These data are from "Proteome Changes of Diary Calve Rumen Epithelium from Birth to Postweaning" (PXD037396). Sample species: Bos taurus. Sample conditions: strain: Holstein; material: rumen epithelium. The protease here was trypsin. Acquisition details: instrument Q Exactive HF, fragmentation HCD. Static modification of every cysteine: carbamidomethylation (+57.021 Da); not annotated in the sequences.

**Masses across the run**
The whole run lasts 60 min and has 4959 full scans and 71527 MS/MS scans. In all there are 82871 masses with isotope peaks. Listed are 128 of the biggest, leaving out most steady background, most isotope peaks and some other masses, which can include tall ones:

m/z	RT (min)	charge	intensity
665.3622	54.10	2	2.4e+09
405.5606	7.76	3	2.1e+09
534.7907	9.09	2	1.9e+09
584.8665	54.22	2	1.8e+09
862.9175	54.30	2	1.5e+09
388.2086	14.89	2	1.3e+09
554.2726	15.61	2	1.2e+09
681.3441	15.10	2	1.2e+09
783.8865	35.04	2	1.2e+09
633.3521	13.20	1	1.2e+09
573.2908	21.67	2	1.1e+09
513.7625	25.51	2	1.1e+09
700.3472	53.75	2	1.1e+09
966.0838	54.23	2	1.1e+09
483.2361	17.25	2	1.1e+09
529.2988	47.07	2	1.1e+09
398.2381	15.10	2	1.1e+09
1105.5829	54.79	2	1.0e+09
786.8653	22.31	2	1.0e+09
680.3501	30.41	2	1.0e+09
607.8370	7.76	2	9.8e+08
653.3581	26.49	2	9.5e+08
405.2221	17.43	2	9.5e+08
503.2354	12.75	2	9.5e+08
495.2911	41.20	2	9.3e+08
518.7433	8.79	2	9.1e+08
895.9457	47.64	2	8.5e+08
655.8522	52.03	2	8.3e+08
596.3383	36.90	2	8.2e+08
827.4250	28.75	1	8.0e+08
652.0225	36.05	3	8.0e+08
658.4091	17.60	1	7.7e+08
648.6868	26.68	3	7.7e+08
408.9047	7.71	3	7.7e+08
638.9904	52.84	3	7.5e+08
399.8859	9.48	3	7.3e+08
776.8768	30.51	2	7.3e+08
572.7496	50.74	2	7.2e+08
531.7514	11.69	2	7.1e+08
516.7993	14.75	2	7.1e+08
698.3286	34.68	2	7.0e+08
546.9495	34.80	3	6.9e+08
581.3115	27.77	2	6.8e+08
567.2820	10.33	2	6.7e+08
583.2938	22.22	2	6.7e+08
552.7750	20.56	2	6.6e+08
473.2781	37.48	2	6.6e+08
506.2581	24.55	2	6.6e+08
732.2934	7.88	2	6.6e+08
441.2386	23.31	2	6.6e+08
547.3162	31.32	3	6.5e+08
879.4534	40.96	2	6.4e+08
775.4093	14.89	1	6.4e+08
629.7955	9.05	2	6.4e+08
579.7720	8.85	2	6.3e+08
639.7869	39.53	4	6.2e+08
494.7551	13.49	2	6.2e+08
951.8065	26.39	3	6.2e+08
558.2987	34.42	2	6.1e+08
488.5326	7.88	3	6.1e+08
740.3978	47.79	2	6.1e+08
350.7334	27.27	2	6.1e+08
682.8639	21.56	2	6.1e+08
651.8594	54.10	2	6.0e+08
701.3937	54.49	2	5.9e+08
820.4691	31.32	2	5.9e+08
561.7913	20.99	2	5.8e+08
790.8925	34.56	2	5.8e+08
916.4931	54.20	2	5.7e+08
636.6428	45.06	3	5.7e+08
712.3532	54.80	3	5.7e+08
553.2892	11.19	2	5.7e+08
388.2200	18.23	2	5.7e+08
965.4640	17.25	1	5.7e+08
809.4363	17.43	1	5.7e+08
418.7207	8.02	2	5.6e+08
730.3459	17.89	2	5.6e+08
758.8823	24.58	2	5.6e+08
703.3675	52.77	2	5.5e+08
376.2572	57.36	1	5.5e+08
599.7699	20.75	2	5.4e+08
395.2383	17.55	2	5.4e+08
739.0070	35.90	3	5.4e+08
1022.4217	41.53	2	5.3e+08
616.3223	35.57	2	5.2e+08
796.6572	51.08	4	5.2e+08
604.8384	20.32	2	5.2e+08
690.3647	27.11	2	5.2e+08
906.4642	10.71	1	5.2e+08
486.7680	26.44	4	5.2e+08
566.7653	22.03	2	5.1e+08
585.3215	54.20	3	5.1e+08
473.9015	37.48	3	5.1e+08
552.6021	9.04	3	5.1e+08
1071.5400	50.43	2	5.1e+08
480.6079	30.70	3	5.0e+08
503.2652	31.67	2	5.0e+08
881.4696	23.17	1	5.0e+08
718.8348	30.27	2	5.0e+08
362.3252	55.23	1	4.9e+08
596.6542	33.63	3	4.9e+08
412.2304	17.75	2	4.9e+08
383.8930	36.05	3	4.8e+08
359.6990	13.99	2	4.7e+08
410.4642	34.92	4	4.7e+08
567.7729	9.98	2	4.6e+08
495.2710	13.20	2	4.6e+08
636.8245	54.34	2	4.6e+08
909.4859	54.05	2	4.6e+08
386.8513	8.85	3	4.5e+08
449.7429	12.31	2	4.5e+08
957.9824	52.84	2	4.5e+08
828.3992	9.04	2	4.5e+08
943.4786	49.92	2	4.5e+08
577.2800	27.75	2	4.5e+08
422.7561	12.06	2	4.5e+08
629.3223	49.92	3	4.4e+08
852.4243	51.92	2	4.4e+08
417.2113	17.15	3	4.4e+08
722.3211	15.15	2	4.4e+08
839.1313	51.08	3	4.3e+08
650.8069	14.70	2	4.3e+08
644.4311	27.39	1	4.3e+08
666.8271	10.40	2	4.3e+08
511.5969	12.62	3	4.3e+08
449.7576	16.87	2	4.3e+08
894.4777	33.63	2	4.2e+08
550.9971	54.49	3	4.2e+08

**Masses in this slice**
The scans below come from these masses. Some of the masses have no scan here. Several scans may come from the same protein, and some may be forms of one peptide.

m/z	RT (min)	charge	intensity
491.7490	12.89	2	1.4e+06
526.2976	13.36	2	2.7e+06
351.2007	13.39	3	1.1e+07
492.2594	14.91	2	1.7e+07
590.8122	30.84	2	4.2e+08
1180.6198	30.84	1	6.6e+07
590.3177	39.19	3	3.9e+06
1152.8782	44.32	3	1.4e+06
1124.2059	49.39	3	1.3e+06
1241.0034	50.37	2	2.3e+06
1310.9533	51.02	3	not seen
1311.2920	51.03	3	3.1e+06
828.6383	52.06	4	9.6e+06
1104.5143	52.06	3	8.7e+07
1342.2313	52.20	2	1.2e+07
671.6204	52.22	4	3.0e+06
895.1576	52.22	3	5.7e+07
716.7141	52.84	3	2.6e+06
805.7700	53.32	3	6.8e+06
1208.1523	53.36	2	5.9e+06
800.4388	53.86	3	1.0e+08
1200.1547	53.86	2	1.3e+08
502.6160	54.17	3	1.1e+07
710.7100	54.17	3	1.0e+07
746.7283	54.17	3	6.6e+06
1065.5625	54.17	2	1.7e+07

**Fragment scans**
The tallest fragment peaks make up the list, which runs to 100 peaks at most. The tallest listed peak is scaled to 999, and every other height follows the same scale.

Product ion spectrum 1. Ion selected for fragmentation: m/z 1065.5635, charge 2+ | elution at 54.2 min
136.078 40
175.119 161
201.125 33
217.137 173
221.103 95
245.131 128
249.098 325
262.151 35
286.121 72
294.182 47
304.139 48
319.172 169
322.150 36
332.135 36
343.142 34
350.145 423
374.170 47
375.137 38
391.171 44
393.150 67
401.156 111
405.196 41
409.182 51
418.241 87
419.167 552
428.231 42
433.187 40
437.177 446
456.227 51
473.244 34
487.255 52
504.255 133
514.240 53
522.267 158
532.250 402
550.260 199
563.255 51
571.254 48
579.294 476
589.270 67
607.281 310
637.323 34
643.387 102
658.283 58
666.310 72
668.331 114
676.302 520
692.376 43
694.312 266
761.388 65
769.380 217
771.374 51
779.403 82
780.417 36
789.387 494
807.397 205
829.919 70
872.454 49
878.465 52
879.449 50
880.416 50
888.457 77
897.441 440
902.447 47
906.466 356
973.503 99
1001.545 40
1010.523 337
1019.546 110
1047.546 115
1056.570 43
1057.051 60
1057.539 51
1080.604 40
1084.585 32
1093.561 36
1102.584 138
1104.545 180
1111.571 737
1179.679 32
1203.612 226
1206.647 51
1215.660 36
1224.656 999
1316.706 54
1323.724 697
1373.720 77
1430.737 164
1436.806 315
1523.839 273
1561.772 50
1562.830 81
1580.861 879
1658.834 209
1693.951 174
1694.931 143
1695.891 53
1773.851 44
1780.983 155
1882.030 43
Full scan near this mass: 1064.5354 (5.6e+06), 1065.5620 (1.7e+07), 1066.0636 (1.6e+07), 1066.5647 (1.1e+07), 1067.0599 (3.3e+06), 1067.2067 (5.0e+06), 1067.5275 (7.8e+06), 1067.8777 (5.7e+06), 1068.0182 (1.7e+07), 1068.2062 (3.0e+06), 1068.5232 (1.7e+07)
Rank 1: (-17.03)-QHTSLGSLVLTIQTSYVGSR, firm
From: Alpha-2-macroglobulin like 1 (A2ML1, F1MB32)
Fragment assignments: 175.119 -> y1, 262.151 -> y2, 319.172 -> y3, 418.241 -> y4, 668.331 -> y6, 769.380 -> y7, 897.441 -> y8, 1010.523 -> y9, 1111.571 -> y10, 1224.656 -> y11, 1323.724 -> y12, 1436.806 -> y13, 1523.839 -> y14, 1580.861 -> y15, 1693.951 -> y16, 1780.983 -> y17, 1882.030 -> y18, 249.098 -> b2, 350.145 -> b3, 437.177 -> b4, 550.260 -> b5, 607.281 -> b6, 694.312 -> b7, 807.397 -> b8, 906.466 -> b9, 1019.546 -> b10, 880.416 -> y8-NH3, 1093.561 -> y10-H2O, 1206.647 -> y11-H2O, 332.135 -> b3-H2O, 419.167 -> b4-H2O, 532.250 -> b5-H2O, 589.270 -> b6-H2O, 676.302 -> b7-H2O, 789.387 -> b8-H2O, 888.457 -> b9-H2O, 1001.545 -> b10-H2O, 1102.584 -> b11-H2O, 1215.660 -> b12-H2O, 221.103 -> a2, 322.150 -> a3, 409.182 -> a4, 522.267 -> a5, 779.403 -> a8, 878.465 -> a9, 1057.051 -> p-NH3++, 136.078 -> immonium Y

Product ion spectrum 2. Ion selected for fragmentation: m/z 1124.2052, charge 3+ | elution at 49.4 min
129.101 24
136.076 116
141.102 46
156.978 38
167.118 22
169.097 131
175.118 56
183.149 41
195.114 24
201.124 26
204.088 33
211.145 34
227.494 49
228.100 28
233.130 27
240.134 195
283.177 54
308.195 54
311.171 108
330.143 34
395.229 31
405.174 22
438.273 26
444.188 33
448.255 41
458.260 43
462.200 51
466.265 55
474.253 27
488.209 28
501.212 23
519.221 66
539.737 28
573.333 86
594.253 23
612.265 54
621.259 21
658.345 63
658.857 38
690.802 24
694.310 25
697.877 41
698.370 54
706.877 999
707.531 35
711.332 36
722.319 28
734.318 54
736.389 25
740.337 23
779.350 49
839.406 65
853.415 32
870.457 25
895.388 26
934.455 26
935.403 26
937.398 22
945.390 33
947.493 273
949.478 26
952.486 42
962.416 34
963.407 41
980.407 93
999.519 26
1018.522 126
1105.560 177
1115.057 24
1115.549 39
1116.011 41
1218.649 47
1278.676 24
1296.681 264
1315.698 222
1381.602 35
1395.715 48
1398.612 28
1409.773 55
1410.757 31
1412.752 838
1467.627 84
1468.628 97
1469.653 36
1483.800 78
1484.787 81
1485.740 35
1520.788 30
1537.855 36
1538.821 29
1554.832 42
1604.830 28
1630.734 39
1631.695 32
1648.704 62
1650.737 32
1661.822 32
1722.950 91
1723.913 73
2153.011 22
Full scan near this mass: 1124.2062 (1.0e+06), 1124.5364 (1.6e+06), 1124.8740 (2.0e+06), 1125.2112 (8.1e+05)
Rank 1: GPYSNPYSNPYSASYPAAAPPLSAPNYPTISR, firm
From: Fibulin-5 (FBLN5, Q5EA62)
Fragment assignments: 175.118 -> y1, 573.333 -> y5, 736.389 -> y6, 947.493 -> y8, 474.253 -> y8++, 1018.522 -> y9, 1105.560 -> y10, 1218.649 -> y11, 1315.698 -> y12, 658.345 -> y12++, 1412.752 -> y13, 706.877 -> y13++, 1483.800 -> y14, 1554.832 -> y15, 1722.950 -> y17, 405.174 -> b4, 519.221 -> b5, 779.350 -> b7, 980.407 -> b9, 1398.612 -> b13, 1648.704 -> b15, 1395.715 -> y13-NH3, 697.877 -> y13-H2O++, 698.370 -> y13-NH3++, 501.212 -> b5-H2O, 962.416 -> b9-H2O, 1467.627 -> b14-H2O, 1468.628 -> b14-NH3, 1631.695 -> b15-NH3, 141.102 -> internal PA-CO, 167.118 -> internal PP-CO, 169.097 -> internal PA, 183.149 -> internal PL-CO, 195.114 -> internal PP, 201.124 -> internal LS, 211.145 -> internal PL, 240.134 -> internal PAA, 308.195 -> internal PPL, 311.171 -> internal PAAA, 395.229 -> internal PPLS, 462.200 -> internal PYSN, 466.265 -> internal PPLSA, 136.076 -> immonium Y

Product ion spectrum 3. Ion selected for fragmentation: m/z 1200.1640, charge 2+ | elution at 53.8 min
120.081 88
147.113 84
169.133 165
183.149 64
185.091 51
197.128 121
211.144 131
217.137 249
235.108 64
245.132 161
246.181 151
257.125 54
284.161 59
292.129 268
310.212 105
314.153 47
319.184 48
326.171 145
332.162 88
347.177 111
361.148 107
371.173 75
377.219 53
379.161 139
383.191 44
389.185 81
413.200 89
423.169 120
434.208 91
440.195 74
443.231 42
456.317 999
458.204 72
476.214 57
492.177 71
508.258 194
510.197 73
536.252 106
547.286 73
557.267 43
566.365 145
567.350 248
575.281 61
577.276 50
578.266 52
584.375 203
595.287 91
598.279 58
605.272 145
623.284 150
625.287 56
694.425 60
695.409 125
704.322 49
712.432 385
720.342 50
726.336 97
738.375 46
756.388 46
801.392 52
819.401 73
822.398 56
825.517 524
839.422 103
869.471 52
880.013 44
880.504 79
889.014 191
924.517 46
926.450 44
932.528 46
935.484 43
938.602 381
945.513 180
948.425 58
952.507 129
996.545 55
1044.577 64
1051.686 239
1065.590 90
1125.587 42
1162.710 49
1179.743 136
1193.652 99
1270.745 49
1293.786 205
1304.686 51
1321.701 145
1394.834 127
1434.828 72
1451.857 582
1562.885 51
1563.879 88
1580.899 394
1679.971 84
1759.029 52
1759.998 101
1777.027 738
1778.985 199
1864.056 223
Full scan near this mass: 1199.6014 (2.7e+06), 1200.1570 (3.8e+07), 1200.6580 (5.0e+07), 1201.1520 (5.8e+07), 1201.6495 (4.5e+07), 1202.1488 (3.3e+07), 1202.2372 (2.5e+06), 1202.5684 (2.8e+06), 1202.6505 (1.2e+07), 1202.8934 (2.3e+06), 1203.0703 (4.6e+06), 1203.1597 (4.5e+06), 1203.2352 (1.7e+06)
Rank 1: MLSGFSPVEGTNQLLLQQPLVK, good
From: Alpha-2-macroglobulin like 1 (A2ML1, F1MB32)
Fragment assignments: 147.113 -> y1, 246.181 -> y2, 456.317 -> y4, 584.375 -> y5, 712.432 -> y6, 825.517 -> y7, 938.602 -> y8, 1051.686 -> y9, 1179.743 -> y10, 1293.786 -> y11, 1394.834 -> y12, 1451.857 -> y13, 1580.899 -> y14, 1679.971 -> y15, 1777.027 -> y16, 889.014 -> y16++, 1864.056 -> y17, 932.528 -> y17++, 245.132 -> b2, 332.162 -> b3, 389.185 -> b4, 536.252 -> b5, 623.284 -> b6, 720.342 -> b7, 819.401 -> b8, 567.350 -> y5-NH3, 695.409 -> y6-NH3, 1162.710 -> y10-NH3, 1434.828 -> y13-NH3, 1562.885 -> y14-H2O, 1563.879 -> y14-NH3, 1759.998 -> y16-NH3, 880.013 -> y16-H2O++, 880.504 -> y16-NH3++, 314.153 -> b3-H2O, 371.173 -> b4-H2O, 605.272 -> b6-H2O, 801.392 -> b8-H2O, 217.137 -> a2, 508.258 -> a5, 595.287 -> a6, 169.133 -> internal PV-CO, 183.149 -> internal PL-CO, 185.091 -> internal SP, 197.128 -> internal PV, 211.144 -> internal PL, 235.108 -> internal FS, 257.125 -> internal QQ, 284.161 -> internal SPV, 292.129 -> internal SGF, 310.212 -> internal PLV, 326.171 -> internal PVE, 379.161 -> internal SGFS, 383.191 -> internal PVEG, 413.200 -> internal SPVE, 598.279 -> internal PVEGTN, 120.081 -> immonium F

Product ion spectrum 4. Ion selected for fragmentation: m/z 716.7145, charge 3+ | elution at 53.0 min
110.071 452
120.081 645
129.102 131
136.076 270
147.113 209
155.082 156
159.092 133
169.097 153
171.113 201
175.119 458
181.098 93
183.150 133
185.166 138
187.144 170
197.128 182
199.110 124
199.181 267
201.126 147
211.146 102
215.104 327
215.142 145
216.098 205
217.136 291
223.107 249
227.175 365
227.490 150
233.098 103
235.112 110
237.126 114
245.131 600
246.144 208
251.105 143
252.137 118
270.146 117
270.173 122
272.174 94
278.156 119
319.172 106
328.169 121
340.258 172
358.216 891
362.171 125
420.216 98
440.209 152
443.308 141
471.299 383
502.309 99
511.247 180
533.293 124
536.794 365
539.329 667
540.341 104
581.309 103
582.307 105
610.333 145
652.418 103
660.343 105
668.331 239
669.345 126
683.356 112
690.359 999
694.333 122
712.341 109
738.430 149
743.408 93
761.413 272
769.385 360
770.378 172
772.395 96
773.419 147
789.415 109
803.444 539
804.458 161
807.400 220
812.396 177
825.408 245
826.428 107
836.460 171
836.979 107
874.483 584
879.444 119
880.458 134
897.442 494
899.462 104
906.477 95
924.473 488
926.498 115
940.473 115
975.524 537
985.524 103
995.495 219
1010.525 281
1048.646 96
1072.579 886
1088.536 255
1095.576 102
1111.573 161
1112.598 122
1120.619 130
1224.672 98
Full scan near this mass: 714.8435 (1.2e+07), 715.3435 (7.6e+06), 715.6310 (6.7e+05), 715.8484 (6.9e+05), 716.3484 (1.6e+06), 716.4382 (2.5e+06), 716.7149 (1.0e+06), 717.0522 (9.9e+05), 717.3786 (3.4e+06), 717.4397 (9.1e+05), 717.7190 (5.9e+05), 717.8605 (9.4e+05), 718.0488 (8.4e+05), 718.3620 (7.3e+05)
Relative to scan 1, the neutral mass is about 18.01 Da heavier. Recurring here: that scan's y1, y3, y6, y7, y8, y9 and y10. Moved by the same mass: that scan's b8 to 825.408, b9 to 924.473.
Rank 1: Q(+0.98)HTSLGSLVLTIQTSYVGSR, good
From: Alpha-2-macroglobulin like 1 (A2ML1, F1MB32)
Fragment assignments: 175.119 -> y1, 319.172 -> y3, 581.309 -> y5, 668.331 -> y6, 769.385 -> y7, 897.442 -> y8, 1010.525 -> y9, 1111.573 -> y10, 825.408 -> b8, 924.473 -> b9, 807.400 -> b8-H2O, 110.071 -> immonium H, 136.076 -> immonium Y

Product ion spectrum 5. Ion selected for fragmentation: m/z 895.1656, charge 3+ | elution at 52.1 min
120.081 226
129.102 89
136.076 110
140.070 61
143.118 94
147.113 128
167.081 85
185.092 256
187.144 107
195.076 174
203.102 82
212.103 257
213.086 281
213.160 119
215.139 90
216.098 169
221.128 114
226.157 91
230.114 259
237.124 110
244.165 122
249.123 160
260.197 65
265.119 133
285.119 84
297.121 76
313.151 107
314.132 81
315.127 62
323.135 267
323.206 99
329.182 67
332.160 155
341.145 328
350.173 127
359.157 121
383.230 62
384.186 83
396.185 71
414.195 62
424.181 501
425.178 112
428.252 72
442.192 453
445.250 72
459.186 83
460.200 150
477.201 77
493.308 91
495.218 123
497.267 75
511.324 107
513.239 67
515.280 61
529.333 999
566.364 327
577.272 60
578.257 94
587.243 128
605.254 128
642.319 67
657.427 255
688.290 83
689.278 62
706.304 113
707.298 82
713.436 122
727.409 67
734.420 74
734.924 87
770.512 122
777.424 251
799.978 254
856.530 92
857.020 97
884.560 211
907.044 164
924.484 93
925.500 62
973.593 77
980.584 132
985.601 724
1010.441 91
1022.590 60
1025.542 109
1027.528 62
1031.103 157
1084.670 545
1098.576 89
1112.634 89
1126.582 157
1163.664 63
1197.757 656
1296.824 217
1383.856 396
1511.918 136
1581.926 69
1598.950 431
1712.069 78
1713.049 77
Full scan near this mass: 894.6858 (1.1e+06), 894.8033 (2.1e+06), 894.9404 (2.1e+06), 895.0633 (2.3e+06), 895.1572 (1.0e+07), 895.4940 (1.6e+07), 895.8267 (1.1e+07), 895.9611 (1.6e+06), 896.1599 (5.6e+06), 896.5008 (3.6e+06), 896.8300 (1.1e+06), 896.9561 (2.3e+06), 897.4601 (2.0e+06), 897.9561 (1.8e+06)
Rank 1: ETQTYTFTISQSVLVTNLKPATIK, good
From: Alpha-2-macroglobulin like 1 (A2ML1, F1MB32)
Fragment assignments: 147.113 -> y1, 260.197 -> y2, 529.333 -> y5, 657.427 -> y6, 770.512 -> y7, 884.560 -> y8, 985.601 -> y9, 493.308 -> y9++, 1084.670 -> y10, 1197.757 -> y11, 1296.824 -> y12, 1383.856 -> y13, 1511.918 -> y14, 1598.950 -> y15, 799.978 -> y15++, 856.530 -> y16++, 907.044 -> y17++, 980.584 -> y18++, 1031.103 -> y19++, 1112.634 -> y20++, 359.157 -> b3, 460.200 -> b4, 1126.582 -> b20++, 129.102 -> y1-H2O, 511.324 -> y5-H2O, 1581.926 -> y15-NH3, 1022.590 -> y19-NH3++, 213.086 -> b2-H2O, 341.145 -> b3-H2O, 442.192 -> b4-H2O, 605.254 -> b5-H2O, 706.304 -> b6-H2O, 707.298 -> b6-NH3, 203.102 -> a2, 187.144 -> internal TI-CO, 212.103 -> internal TQ-H2O, 213.160 -> internal VL, 215.139 -> internal TI, 216.098 -> internal SQ, 221.128 -> internal TF-CO, 226.157 -> internal KP, 230.114 -> internal TQ, 237.124 -> internal TY-CO, 249.123 -> internal TF, 265.119 -> internal TY, 329.182 -> internal ISQ, 332.160 -> internal TFT-H2O, 350.173 -> internal TFT, 383.230 -> internal PATI, 428.252 -> internal QSVL, 513.239 -> internal TYTF, 120.081 -> immonium F, 136.076 -> immonium Y

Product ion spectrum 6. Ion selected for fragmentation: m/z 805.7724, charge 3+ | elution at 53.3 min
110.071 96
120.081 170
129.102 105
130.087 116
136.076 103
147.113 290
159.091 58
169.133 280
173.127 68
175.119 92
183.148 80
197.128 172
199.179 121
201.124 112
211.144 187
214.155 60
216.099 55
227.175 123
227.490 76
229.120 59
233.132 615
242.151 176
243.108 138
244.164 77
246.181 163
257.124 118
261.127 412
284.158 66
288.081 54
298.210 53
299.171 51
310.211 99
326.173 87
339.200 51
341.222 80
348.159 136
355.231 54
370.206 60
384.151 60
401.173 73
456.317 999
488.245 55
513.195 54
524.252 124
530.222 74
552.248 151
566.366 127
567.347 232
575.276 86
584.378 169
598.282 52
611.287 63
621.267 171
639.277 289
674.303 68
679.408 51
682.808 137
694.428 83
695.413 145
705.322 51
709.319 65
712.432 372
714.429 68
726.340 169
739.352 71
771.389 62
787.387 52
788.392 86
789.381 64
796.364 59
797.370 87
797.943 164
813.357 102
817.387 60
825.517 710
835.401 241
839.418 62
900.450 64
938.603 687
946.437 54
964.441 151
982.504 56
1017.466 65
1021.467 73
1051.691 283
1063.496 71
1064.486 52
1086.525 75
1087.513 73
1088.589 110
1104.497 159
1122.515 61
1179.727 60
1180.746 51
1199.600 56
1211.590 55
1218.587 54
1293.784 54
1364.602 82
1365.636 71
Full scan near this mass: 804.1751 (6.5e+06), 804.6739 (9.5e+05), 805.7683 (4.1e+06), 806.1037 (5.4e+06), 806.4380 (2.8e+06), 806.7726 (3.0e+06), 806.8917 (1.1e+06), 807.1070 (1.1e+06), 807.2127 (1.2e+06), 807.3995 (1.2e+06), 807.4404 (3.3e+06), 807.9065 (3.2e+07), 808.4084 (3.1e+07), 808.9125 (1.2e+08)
Against scan 3, the neutral mass is about 15.98 Da heavier. Shared peaks include that scan's y4, y5, y6, y7, y8, y9, y10 and y11. Shifted by that mass: that scan's b6 to 639.277, b8 to 835.401.
Rank 1: M(+15.99)LSGFSPVEGTNQLLLQQPLVK, firm
From: Alpha-2-macroglobulin like 1 (A2ML1, F1MB32)
Fragment assignments: 147.113 -> y1, 246.181 -> y2, 456.317 -> y4, 584.378 -> y5, 712.432 -> y6, 825.517 -> y7, 938.603 -> y8, 1051.691 -> y9, 1179.727 -> y10, 1293.784 -> y11, 261.127 -> b2, 348.159 -> b3, 552.248 -> b5, 639.277 -> b6, 835.401 -> b8, 964.441 -> b9, 1021.467 -> b10, 1122.515 -> b11, 1364.602 -> b13, 129.102 -> y1-H2O, 130.087 -> y1-NH3, 567.347 -> y5-NH3, 695.413 -> y6-NH3, 197.128 -> b2-CH4SO, 284.158 -> b3-CH4SO, 621.267 -> b6-H2O, 817.387 -> b8-H2O, 900.450 -> b9-CH4SO, 946.437 -> b9-H2O, 1104.497 -> b11-H2O, 233.132 -> a2, 524.252 -> a5, 611.287 -> a6, 173.127 -> internal LS-CO, 183.148 -> internal PL-CO, 199.179 -> internal LL-CO, 201.124 -> internal LS, 211.144 -> internal PL, 214.155 -> internal QL-CO, 216.099 -> internal TN, 227.175 -> internal LL, 229.120 -> internal VE, 242.151 -> internal QL, 243.108 -> internal NQ, 257.124 -> internal QQ, 310.211 -> internal PLV, 326.173 -> internal PVE, 339.200 -> internal QPL, 355.231 -> internal QLL, 370.206 -> internal LQQ, 598.282 -> internal PVEGTN, 120.081 -> immonium F

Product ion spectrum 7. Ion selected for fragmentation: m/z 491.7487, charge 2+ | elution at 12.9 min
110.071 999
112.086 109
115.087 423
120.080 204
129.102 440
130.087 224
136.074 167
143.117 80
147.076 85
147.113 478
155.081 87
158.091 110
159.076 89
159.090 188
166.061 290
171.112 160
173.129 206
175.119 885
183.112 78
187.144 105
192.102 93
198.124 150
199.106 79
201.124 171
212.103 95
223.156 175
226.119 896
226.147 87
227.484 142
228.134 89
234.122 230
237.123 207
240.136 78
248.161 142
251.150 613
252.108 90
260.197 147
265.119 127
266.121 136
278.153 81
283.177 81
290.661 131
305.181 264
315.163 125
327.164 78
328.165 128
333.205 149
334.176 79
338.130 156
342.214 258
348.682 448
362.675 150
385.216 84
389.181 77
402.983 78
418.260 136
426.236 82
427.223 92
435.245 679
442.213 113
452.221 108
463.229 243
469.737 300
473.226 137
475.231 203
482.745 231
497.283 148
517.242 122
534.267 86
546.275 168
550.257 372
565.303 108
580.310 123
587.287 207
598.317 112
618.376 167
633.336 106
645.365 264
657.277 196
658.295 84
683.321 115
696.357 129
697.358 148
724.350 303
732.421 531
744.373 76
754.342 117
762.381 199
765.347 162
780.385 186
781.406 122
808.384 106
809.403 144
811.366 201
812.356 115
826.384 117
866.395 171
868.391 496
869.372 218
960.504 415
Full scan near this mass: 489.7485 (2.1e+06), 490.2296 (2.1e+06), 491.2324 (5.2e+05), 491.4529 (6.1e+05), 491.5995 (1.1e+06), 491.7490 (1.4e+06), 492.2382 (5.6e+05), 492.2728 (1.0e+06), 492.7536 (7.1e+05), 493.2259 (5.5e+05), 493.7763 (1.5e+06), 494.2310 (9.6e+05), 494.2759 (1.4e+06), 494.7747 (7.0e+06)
Rank 1: no confident match

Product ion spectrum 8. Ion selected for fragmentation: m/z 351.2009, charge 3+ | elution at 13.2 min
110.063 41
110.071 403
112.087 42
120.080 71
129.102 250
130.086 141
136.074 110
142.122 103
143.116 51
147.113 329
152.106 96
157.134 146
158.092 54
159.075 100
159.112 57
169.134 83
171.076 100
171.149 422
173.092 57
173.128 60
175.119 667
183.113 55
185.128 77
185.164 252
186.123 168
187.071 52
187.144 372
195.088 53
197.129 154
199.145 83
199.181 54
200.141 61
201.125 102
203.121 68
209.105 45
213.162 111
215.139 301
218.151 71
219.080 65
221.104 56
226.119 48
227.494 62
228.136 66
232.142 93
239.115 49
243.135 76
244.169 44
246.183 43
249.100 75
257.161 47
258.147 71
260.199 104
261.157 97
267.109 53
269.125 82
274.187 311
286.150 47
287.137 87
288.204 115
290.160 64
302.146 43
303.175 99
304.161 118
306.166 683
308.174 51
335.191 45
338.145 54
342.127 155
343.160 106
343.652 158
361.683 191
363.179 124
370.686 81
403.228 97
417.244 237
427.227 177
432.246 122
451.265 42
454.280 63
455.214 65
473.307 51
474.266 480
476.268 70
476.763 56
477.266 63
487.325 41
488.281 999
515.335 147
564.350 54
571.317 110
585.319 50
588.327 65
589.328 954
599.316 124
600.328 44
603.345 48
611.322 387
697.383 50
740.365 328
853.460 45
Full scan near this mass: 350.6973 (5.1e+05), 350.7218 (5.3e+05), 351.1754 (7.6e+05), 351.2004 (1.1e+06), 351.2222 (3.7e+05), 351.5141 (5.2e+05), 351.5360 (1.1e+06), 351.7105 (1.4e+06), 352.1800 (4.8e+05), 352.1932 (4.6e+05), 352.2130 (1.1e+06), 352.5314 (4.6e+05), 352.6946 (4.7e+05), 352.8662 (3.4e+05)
Rank 1: VVLEHAEVR, firm
From: Coatomer subunit gamma-1 (COPG1, P53620)
Fragment assignments: 175.119 -> y1, 274.187 -> y2, 403.228 -> y3, 474.266 -> y4, 611.322 -> y5, 306.166 -> y5++, 740.365 -> y6, 370.686 -> y6++, 853.460 -> y7, 427.227 -> y7++, 476.763 -> y8++, 199.145 -> b2, 158.092 -> y1-NH3, 257.161 -> y2-NH3, 361.683 -> y6-H2O++, 171.149 -> a2, 338.145 -> internal EHA, 110.071 -> immonium H, 112.087 -> immonium R-NH3, 477.266 -> y8++ M+1

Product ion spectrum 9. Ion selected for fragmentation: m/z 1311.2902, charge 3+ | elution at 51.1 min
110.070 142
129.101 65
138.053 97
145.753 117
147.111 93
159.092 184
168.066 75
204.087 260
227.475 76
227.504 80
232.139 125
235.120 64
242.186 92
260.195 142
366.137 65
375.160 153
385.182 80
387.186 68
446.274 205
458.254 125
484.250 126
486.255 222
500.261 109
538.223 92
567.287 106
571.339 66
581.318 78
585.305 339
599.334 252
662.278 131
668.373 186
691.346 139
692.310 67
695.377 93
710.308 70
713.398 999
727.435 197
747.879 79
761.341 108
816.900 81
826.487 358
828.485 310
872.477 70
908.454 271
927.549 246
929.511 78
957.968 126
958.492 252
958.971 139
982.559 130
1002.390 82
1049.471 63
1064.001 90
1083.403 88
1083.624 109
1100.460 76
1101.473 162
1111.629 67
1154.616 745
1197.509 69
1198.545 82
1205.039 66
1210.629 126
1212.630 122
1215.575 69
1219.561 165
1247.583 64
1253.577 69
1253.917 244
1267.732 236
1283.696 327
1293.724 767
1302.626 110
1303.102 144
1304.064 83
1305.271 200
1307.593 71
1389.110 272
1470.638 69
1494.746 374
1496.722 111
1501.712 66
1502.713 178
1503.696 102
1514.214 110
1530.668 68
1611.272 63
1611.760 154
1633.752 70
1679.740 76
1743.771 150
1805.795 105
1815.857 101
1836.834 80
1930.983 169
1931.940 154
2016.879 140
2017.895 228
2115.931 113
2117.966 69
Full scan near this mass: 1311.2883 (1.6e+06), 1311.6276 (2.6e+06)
Rank 1: ATPYNYPVPLRDDGN(+0.98)MPDVPSHPQDPQGPSLEWLK, fair
From: NADH dehydrogenase [ubiquinone] 1 alpha subcomplex subunit 3 (NDUFA3, Q02371), if the peptide is right
Fragment assignments: 147.111 -> y1, 260.195 -> y2, 446.274 -> y3, 872.477 -> y7, 929.511 -> y8, 1154.616 -> y10, 1494.746 -> y13, 747.879 -> y13++, 1815.857 -> y16, 908.454 -> y16++, 957.968 -> y17++, 1064.001 -> y19++, 1215.575 -> y22++, 1611.760 -> y29++, 1253.917 -> y33+++, 710.308 -> b6, 1502.713 -> b13, 1805.795 -> b16, 2017.895 -> b18, 1219.561 -> b22++, 1530.668 -> b28++, 1743.771 -> b32++, 1836.834 -> b33++, 129.101 -> y1-H2O, 242.186 -> y2-H2O, 692.310 -> b6-H2O, 1305.271 -> p-H2O+++, 538.223 -> internal PYNY, 110.070 -> immonium H, 159.092 -> immonium W

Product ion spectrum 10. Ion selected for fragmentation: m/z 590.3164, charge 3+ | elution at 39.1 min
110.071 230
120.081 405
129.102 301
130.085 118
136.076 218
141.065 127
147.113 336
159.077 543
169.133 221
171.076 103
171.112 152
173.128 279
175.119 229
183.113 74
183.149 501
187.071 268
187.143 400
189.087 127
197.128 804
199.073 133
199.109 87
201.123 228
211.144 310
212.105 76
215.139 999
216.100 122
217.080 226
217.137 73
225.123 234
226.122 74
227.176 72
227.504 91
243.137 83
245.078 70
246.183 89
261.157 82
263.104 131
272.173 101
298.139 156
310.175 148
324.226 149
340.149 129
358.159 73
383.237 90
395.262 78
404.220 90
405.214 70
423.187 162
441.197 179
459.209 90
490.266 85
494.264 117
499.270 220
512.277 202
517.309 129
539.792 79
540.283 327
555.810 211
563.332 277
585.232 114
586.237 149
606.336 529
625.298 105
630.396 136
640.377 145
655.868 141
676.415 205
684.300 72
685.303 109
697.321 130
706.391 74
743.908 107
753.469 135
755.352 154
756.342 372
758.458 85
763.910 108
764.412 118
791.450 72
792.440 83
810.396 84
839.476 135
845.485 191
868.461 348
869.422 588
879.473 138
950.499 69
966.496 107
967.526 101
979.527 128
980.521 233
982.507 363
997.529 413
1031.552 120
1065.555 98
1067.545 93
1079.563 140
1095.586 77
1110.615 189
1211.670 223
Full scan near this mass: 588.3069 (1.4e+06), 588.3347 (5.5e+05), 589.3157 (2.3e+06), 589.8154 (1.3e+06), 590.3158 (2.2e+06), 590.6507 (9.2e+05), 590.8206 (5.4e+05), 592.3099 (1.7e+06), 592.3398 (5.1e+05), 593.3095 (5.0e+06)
Rank 1: ELDTVTLEDIKEHVK, firm
From: 26S proteasome non-ATPase regulatory subunit 3 (PSMD3, Q2KJ46)
Fragment assignments: 147.113 -> y1, 246.183 -> y2, 383.237 -> y3, 512.277 -> y4, 640.377 -> y5, 753.469 -> y6, 997.529 -> y8, 499.270 -> y8++, 1110.615 -> y9, 555.810 -> y9++, 1211.670 -> y10, 606.336 -> y10++, 655.868 -> y11++, 706.391 -> y12++, 763.910 -> y13++, 243.137 -> b2, 358.159 -> b3, 459.209 -> b4, 129.102 -> y1-H2O, 130.085 -> y1-NH3, 494.264 -> y4-H2O, 979.527 -> y8-H2O, 980.521 -> y8-NH3, 490.266 -> y8-H2O++, 225.123 -> b2-H2O, 340.149 -> b3-H2O, 441.197 -> b4-H2O, 215.139 -> a2, 110.071 -> immonium H, 764.412 -> y13++ M+1

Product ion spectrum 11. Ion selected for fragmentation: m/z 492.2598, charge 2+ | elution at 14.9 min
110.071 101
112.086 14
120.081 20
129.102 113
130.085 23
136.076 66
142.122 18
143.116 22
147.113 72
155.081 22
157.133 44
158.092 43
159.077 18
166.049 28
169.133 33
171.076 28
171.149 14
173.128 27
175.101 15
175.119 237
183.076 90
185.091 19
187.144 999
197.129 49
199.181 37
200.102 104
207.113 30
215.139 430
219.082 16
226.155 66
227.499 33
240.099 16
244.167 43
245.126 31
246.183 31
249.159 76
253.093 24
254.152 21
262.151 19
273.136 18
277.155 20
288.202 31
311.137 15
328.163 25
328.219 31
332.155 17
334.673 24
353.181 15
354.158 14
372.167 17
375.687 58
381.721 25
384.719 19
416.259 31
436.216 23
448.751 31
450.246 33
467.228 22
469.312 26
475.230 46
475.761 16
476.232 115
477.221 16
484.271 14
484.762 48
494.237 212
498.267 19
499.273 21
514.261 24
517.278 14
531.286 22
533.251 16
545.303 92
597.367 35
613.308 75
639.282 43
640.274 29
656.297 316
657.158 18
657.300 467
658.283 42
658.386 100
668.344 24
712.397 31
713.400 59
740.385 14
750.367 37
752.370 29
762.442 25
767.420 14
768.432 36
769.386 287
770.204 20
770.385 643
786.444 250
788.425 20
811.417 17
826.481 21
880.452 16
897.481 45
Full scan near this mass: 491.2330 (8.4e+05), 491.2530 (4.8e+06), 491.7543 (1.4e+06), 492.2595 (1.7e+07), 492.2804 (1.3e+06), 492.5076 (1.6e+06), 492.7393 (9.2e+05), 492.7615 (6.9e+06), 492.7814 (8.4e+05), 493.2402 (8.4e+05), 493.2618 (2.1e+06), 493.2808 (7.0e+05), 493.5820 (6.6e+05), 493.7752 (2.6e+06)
Rank 1: TIIYGSSSR, speculative
Fragment assignments: 175.119 -> y1, 262.151 -> y2, 436.216 -> y4, 656.297 -> y6, 769.386 -> y7, 215.139 -> b2, 328.219 -> b3, 158.092 -> y1-NH3, 245.126 -> y2-NH3, 332.155 -> y3-NH3, 475.230 -> y5-H2O, 639.282 -> y6-NH3, 752.370 -> y7-NH3, 197.129 -> b2-H2O, 187.144 -> a2, 112.086 -> immonium R-NH3, 136.076 -> immonium Y

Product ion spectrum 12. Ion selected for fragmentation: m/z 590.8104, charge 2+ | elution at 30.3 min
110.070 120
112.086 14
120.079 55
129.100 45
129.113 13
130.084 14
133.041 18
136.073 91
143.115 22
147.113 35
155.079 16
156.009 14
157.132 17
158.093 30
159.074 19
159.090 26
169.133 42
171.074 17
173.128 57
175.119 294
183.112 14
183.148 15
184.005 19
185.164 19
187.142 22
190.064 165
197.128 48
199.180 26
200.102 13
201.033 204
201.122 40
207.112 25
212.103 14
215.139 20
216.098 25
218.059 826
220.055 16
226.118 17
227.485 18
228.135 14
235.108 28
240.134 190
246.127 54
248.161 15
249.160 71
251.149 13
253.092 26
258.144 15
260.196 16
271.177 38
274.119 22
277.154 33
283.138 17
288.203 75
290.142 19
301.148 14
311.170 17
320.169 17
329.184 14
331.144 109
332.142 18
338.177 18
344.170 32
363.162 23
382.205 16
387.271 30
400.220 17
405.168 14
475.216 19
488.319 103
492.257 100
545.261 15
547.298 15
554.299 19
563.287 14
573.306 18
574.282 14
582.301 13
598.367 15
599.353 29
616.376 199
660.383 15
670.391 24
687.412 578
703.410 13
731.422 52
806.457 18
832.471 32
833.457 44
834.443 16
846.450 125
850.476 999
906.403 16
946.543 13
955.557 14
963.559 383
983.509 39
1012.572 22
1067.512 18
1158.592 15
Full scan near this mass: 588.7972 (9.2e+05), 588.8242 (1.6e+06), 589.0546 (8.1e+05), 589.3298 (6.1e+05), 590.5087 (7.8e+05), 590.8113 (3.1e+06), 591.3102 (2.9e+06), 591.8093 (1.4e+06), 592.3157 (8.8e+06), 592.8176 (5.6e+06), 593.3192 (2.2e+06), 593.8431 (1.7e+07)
Rank 1: GCIYAQTVLR, firm
From: Alpha-2-macroglobulin like 1 (A2ML1, F1MB32)
Fragment assignments: 175.119 -> y1, 288.203 -> y2, 387.271 -> y3, 488.319 -> y4, 616.376 -> y5, 687.412 -> y6, 850.476 -> y7, 963.559 -> y8, 218.059 -> b2, 331.144 -> b3, 158.093 -> y1-NH3, 271.177 -> y2-NH3, 598.367 -> y5-H2O, 599.353 -> y5-NH3, 670.391 -> y6-NH3, 832.471 -> y7-H2O, 833.457 -> y7-NH3, 190.064 -> a2, 582.301 -> p-NH3++, 173.128 -> internal TV-CO, 183.112 -> internal TV-H2O, 200.102 -> internal AQ, 201.122 -> internal TV, 207.112 -> internal YA-CO, 235.108 -> internal YA, 246.127 -> internal CI-CO, 249.160 -> internal IY-CO, 274.119 -> internal CI, 277.154 -> internal IY, 283.138 -> internal AQT-H2O, 301.148 -> internal AQT, 311.170 -> internal QTV-H2O, 329.184 -> internal QTV, 400.220 -> internal AQTV, 112.086 -> immonium R-NH3, 129.113 -> immonium R, 136.073 -> immonium Y

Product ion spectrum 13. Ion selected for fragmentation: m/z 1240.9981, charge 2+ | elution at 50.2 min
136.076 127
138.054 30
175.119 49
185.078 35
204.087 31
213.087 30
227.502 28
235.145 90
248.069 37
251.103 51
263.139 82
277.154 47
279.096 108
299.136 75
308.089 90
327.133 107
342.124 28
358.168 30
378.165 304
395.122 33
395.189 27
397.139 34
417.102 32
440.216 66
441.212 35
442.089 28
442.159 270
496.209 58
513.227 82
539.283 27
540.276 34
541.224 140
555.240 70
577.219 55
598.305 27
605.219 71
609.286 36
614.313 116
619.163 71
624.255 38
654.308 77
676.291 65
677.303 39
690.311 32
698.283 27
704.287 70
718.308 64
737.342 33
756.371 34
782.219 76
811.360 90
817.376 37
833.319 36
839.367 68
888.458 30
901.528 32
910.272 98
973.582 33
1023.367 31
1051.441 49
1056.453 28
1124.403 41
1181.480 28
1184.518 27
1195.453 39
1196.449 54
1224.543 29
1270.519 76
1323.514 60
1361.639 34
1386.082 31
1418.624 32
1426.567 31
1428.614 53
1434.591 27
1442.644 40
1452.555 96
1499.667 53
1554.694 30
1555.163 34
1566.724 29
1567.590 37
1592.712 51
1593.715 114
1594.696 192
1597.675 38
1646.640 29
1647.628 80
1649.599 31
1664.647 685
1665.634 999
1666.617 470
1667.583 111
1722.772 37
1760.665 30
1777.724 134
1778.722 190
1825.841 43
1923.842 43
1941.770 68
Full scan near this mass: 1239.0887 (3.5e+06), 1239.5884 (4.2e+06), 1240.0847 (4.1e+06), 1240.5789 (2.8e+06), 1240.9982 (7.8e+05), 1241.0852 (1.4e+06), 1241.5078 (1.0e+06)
Rank 1: VYDYYLPDEQATIQYSDSCE + a sodium ion in place of a proton (+21.982 Da) (site open), good
From: Alpha-2-macroglobulin like 1 (A2ML1, F1MB32)
Fragment assignments: 308.089 -> y2, 395.122 -> y3, 619.163 -> y5, 782.219 -> y6, 910.272 -> y7, 1023.367 -> y8, 1124.403 -> y9, 1195.453 -> y10, 1323.514 -> y11, 1452.555 -> y12, 1567.590 -> y13, 1664.647 -> y14, 1777.724 -> y15, 263.139 -> b2, 378.165 -> b3, 541.224 -> b4, 704.287 -> b5, 817.376 -> b6, 1646.640 -> y14-H2O, 1647.628 -> y14-NH3, 1760.665 -> y15-NH3, 1554.694 -> b13-NH3, 235.145 -> a2, 440.216 -> internal YYL, 442.159 -> internal YDY, 555.240 -> internal DYYL, 605.219 -> internal YDYY, 136.076 -> immonium Y, 1196.449 -> y10 M+1, 1778.722 -> y15 M+1

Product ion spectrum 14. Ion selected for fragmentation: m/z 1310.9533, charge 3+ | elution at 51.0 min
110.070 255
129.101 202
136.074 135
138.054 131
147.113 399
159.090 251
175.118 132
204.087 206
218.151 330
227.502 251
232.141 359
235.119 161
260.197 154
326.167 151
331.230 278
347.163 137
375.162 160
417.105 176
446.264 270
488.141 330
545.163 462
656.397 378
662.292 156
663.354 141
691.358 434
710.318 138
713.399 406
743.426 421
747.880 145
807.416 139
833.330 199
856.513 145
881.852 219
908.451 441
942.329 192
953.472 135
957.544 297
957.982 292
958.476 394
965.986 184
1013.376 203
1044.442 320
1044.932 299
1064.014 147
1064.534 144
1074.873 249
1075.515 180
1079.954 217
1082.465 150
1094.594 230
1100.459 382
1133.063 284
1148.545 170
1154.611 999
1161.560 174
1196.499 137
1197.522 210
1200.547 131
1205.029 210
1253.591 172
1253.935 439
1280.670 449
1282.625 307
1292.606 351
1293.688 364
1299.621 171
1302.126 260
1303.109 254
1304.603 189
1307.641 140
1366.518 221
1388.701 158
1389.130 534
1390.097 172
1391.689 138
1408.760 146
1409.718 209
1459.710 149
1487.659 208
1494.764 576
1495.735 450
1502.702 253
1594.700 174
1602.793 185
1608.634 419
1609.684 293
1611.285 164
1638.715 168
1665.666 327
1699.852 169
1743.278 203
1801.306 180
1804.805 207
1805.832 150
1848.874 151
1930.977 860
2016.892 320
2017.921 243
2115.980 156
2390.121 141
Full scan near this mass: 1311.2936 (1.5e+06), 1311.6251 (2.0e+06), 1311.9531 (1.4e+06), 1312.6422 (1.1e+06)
Rank 1: ATPYNYPVPLRDDGNMPDVPSHPQDPQGPSLEWLK, good
From: NADH dehydrogenase [ubiquinone] 1 alpha subcomplex subunit 3 (NDUFA3, Q02371)
Fragment assignments: 147.113 -> y1, 260.197 -> y2, 1154.611 -> y10, 1494.764 -> y13, 747.880 -> y13++, 908.451 -> y16++, 957.982 -> y17++, 1064.014 -> y19++, 1611.285 -> y29++, 1253.591 -> y33+++, 710.318 -> b6, 1502.702 -> b13, 1804.805 -> b16, 2016.892 -> b18, 2115.980 -> b19, 1389.130 -> b25++, 1743.278 -> b32++, 129.101 -> y1-H2O, 807.416 -> y14-H2O++, 1602.793 -> y29-NH3++, 375.162 -> internal PYN, 110.070 -> immonium H, 136.074 -> immonium Y, 159.090 -> immonium W, 958.476 -> y17++ M+1, 1253.935 -> y33+++ M+1

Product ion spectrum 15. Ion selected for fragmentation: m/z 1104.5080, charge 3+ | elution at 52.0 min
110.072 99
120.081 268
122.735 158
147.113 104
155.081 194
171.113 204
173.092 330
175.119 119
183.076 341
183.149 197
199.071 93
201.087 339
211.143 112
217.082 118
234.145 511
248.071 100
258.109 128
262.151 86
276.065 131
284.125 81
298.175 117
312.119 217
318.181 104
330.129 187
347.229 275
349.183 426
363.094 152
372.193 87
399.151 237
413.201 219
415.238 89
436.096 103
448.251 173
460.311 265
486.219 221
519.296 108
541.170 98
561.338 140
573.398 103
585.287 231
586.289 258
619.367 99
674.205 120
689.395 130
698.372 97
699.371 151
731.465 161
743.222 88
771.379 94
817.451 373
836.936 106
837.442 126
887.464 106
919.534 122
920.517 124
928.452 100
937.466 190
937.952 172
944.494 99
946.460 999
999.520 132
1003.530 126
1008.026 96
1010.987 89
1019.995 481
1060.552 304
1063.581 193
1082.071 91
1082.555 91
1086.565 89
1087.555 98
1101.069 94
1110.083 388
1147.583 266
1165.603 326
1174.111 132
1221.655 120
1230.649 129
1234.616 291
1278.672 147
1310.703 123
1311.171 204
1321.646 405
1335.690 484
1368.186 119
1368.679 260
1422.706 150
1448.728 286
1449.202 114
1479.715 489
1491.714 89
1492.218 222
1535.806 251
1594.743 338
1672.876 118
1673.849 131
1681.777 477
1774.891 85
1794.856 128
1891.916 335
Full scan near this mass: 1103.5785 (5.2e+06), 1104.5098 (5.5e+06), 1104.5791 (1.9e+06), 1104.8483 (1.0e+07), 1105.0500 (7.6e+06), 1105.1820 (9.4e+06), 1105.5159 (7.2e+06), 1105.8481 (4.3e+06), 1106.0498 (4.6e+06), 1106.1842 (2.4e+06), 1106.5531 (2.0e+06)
Rank 1: EAESCDCLQGFQLTHSLGGGTGSGMGTLLISK, firm
From: Tubulin beta-4B chain (TUBB4B, Q3MHM5) (or a close relative)
Fragment assignments: 147.113 -> y1, 234.145 -> y2, 347.229 -> y3, 460.311 -> y4, 573.398 -> y5, 731.465 -> y7, 919.534 -> y9, 1063.581 -> y11, 1221.655 -> y13, 1278.672 -> y14, 1335.690 -> y15, 1535.806 -> y17, 1672.876 -> y18, 836.936 -> y18++, 887.464 -> y19++, 1008.026 -> y21++, 1110.083 -> y23++, 1174.111 -> y24++, 1230.649 -> y25++, 1368.186 -> y27++, 1491.714 -> y29++, 201.087 -> b2, 330.129 -> b3, 999.520 -> y21-NH3++, 1101.069 -> y23-H2O++, 1165.603 -> y24-NH3++, 183.076 -> b2-H2O, 312.119 -> b3-H2O, 399.151 -> b4-H2O, 674.205 -> b6-H2O, 173.092 -> a2, 363.094 -> internal SCD, 436.096 -> internal CDC, 110.072 -> immonium H, 120.081 -> immonium F, 837.442 -> y18++ M+1, 1368.679 -> y27++ M+1, 1492.218 -> y29++ M+1

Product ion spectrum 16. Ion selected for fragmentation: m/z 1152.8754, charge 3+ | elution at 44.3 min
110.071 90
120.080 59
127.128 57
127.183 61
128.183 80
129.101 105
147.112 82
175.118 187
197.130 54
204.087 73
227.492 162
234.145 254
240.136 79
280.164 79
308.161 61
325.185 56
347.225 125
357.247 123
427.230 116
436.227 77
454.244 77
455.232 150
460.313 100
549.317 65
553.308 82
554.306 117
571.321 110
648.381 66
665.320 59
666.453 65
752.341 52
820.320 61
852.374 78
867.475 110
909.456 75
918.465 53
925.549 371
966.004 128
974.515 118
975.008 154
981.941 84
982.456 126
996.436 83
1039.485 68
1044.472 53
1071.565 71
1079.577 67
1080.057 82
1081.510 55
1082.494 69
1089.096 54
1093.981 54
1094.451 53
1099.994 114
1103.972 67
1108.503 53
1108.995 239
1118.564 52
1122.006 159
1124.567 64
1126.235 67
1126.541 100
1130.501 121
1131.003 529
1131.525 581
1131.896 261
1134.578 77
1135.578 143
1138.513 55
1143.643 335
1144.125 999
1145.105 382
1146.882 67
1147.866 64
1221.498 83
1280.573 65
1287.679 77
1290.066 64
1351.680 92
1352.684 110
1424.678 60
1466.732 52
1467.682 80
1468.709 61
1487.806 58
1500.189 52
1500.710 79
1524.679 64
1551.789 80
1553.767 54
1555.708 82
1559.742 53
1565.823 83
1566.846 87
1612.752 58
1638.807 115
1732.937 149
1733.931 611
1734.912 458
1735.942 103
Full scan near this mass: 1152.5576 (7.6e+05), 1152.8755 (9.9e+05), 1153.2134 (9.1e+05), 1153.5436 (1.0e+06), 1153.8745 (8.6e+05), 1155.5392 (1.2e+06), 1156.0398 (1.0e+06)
Rank 1: KEAESCDCLQGFQLTHSLGGGTGSGM(+15.99)GTLLISK via the M+1 peak, tentative; alternatively KEAESCDCLQGFQ(+0.98)LTHSLGGGTGSGM(+15.99)GTLLISK, speculative
From: Tubulin beta-4B chain (TUBB4B, Q3MHM5) (or a close relative), if the peptide is right
Fragment assignments (best match): 147.112 -> y1, 234.145 -> y2, 347.225 -> y3, 460.313 -> y4, 1079.577 -> y11, 1351.680 -> y15, 1551.789 -> y17, 820.320 -> b7, 1221.498 -> b10, 996.436 -> b17++, 1138.513 -> b21++, 129.101 -> y1-H2O, 1487.806 -> y17-CH4SO, 1555.708 -> y30-NH3++, 240.136 -> b2-H2O, 1044.472 -> b18-NH3++, 1280.573 -> b25-H2O++, 1146.882 -> p-NH3+++, 110.071 -> immonium H, 120.080 -> immonium F, 1352.684 -> y15 M+1

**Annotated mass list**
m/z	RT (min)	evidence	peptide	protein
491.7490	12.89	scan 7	unassigned	-
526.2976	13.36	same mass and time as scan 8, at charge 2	VVLEHAEVR	COPG1
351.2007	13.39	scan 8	VVLEHAEVR	COPG1
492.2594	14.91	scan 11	TIIYGSSSR (only a guess)	-
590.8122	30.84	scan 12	GCIYAQTVLR	A2ML1
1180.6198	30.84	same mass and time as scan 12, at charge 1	GCIYAQTVLR	A2ML1
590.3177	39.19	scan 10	ELDTVTLEDIKEHVK	PSMD3
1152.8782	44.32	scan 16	KEAESCDCLQGFQLTHSLGGGTGSGM(+15.99)GTLLISK via the M+1 peak (only a guess)	TUBB4B (or a close relative), if the peptide is right
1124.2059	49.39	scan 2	GPYSNPYSNPYSASYPAAAPPLSAPNYPTISR	FBLN5
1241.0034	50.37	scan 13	VYDYYLPDEQATIQYSDSCE with a sodium ion in place of a proton (+21.982 Da); the site is not settled	A2ML1
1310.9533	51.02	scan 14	ATPYNYPVPLRDDGNMPDVPSHPQDPQGPSLEWLK	NDUFA3
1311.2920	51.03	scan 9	ATPYNYPVPLRDDGN(+0.98)MPDVPSHPQDPQGPSLEWLK (uncertain)	NDUFA3, if the peptide is right
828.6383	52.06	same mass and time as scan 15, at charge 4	EAESCDCLQGFQLTHSLGGGTGSGMGTLLISK	TUBB4B (or a close relative)
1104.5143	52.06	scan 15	EAESCDCLQGFQLTHSLGGGTGSGMGTLLISK	TUBB4B (or a close relative)
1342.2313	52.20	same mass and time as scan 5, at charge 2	ETQTYTFTISQSVLVTNLKPATIK	A2ML1
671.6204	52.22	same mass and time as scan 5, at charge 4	ETQTYTFTISQSVLVTNLKPATIK	A2ML1
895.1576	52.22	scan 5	ETQTYTFTISQSVLVTNLKPATIK	A2ML1
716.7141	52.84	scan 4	Q(+0.98)HTSLGSLVLTIQTSYVGSR	A2ML1
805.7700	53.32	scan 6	M(+15.99)LSGFSPVEGTNQLLLQQPLVK	A2ML1
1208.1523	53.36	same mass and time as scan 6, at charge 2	M(+15.99)LSGFSPVEGTNQLLLQQPLVK	A2ML1
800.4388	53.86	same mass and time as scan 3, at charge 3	MLSGFSPVEGTNQLLLQQPLVK	A2ML1
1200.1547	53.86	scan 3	MLSGFSPVEGTNQLLLQQPLVK	A2ML1
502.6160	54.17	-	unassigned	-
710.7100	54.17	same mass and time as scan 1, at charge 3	(-17.03)-QHTSLGSLVLTIQTSYVGSR	A2ML1
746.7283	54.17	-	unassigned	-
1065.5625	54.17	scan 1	(-17.03)-QHTSLGSLVLTIQTSYVGSR	A2ML1

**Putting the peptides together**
- Scans 1, 3, 4, 5, 6, 12 and 13: 5 peptides of Alpha-2-macroglobulin like 1 (A2ML1, F1MB32). These scans cover residues 1310-1319, 1344-1363, 1375-1396 and 1415-1458 of its 1458 residues.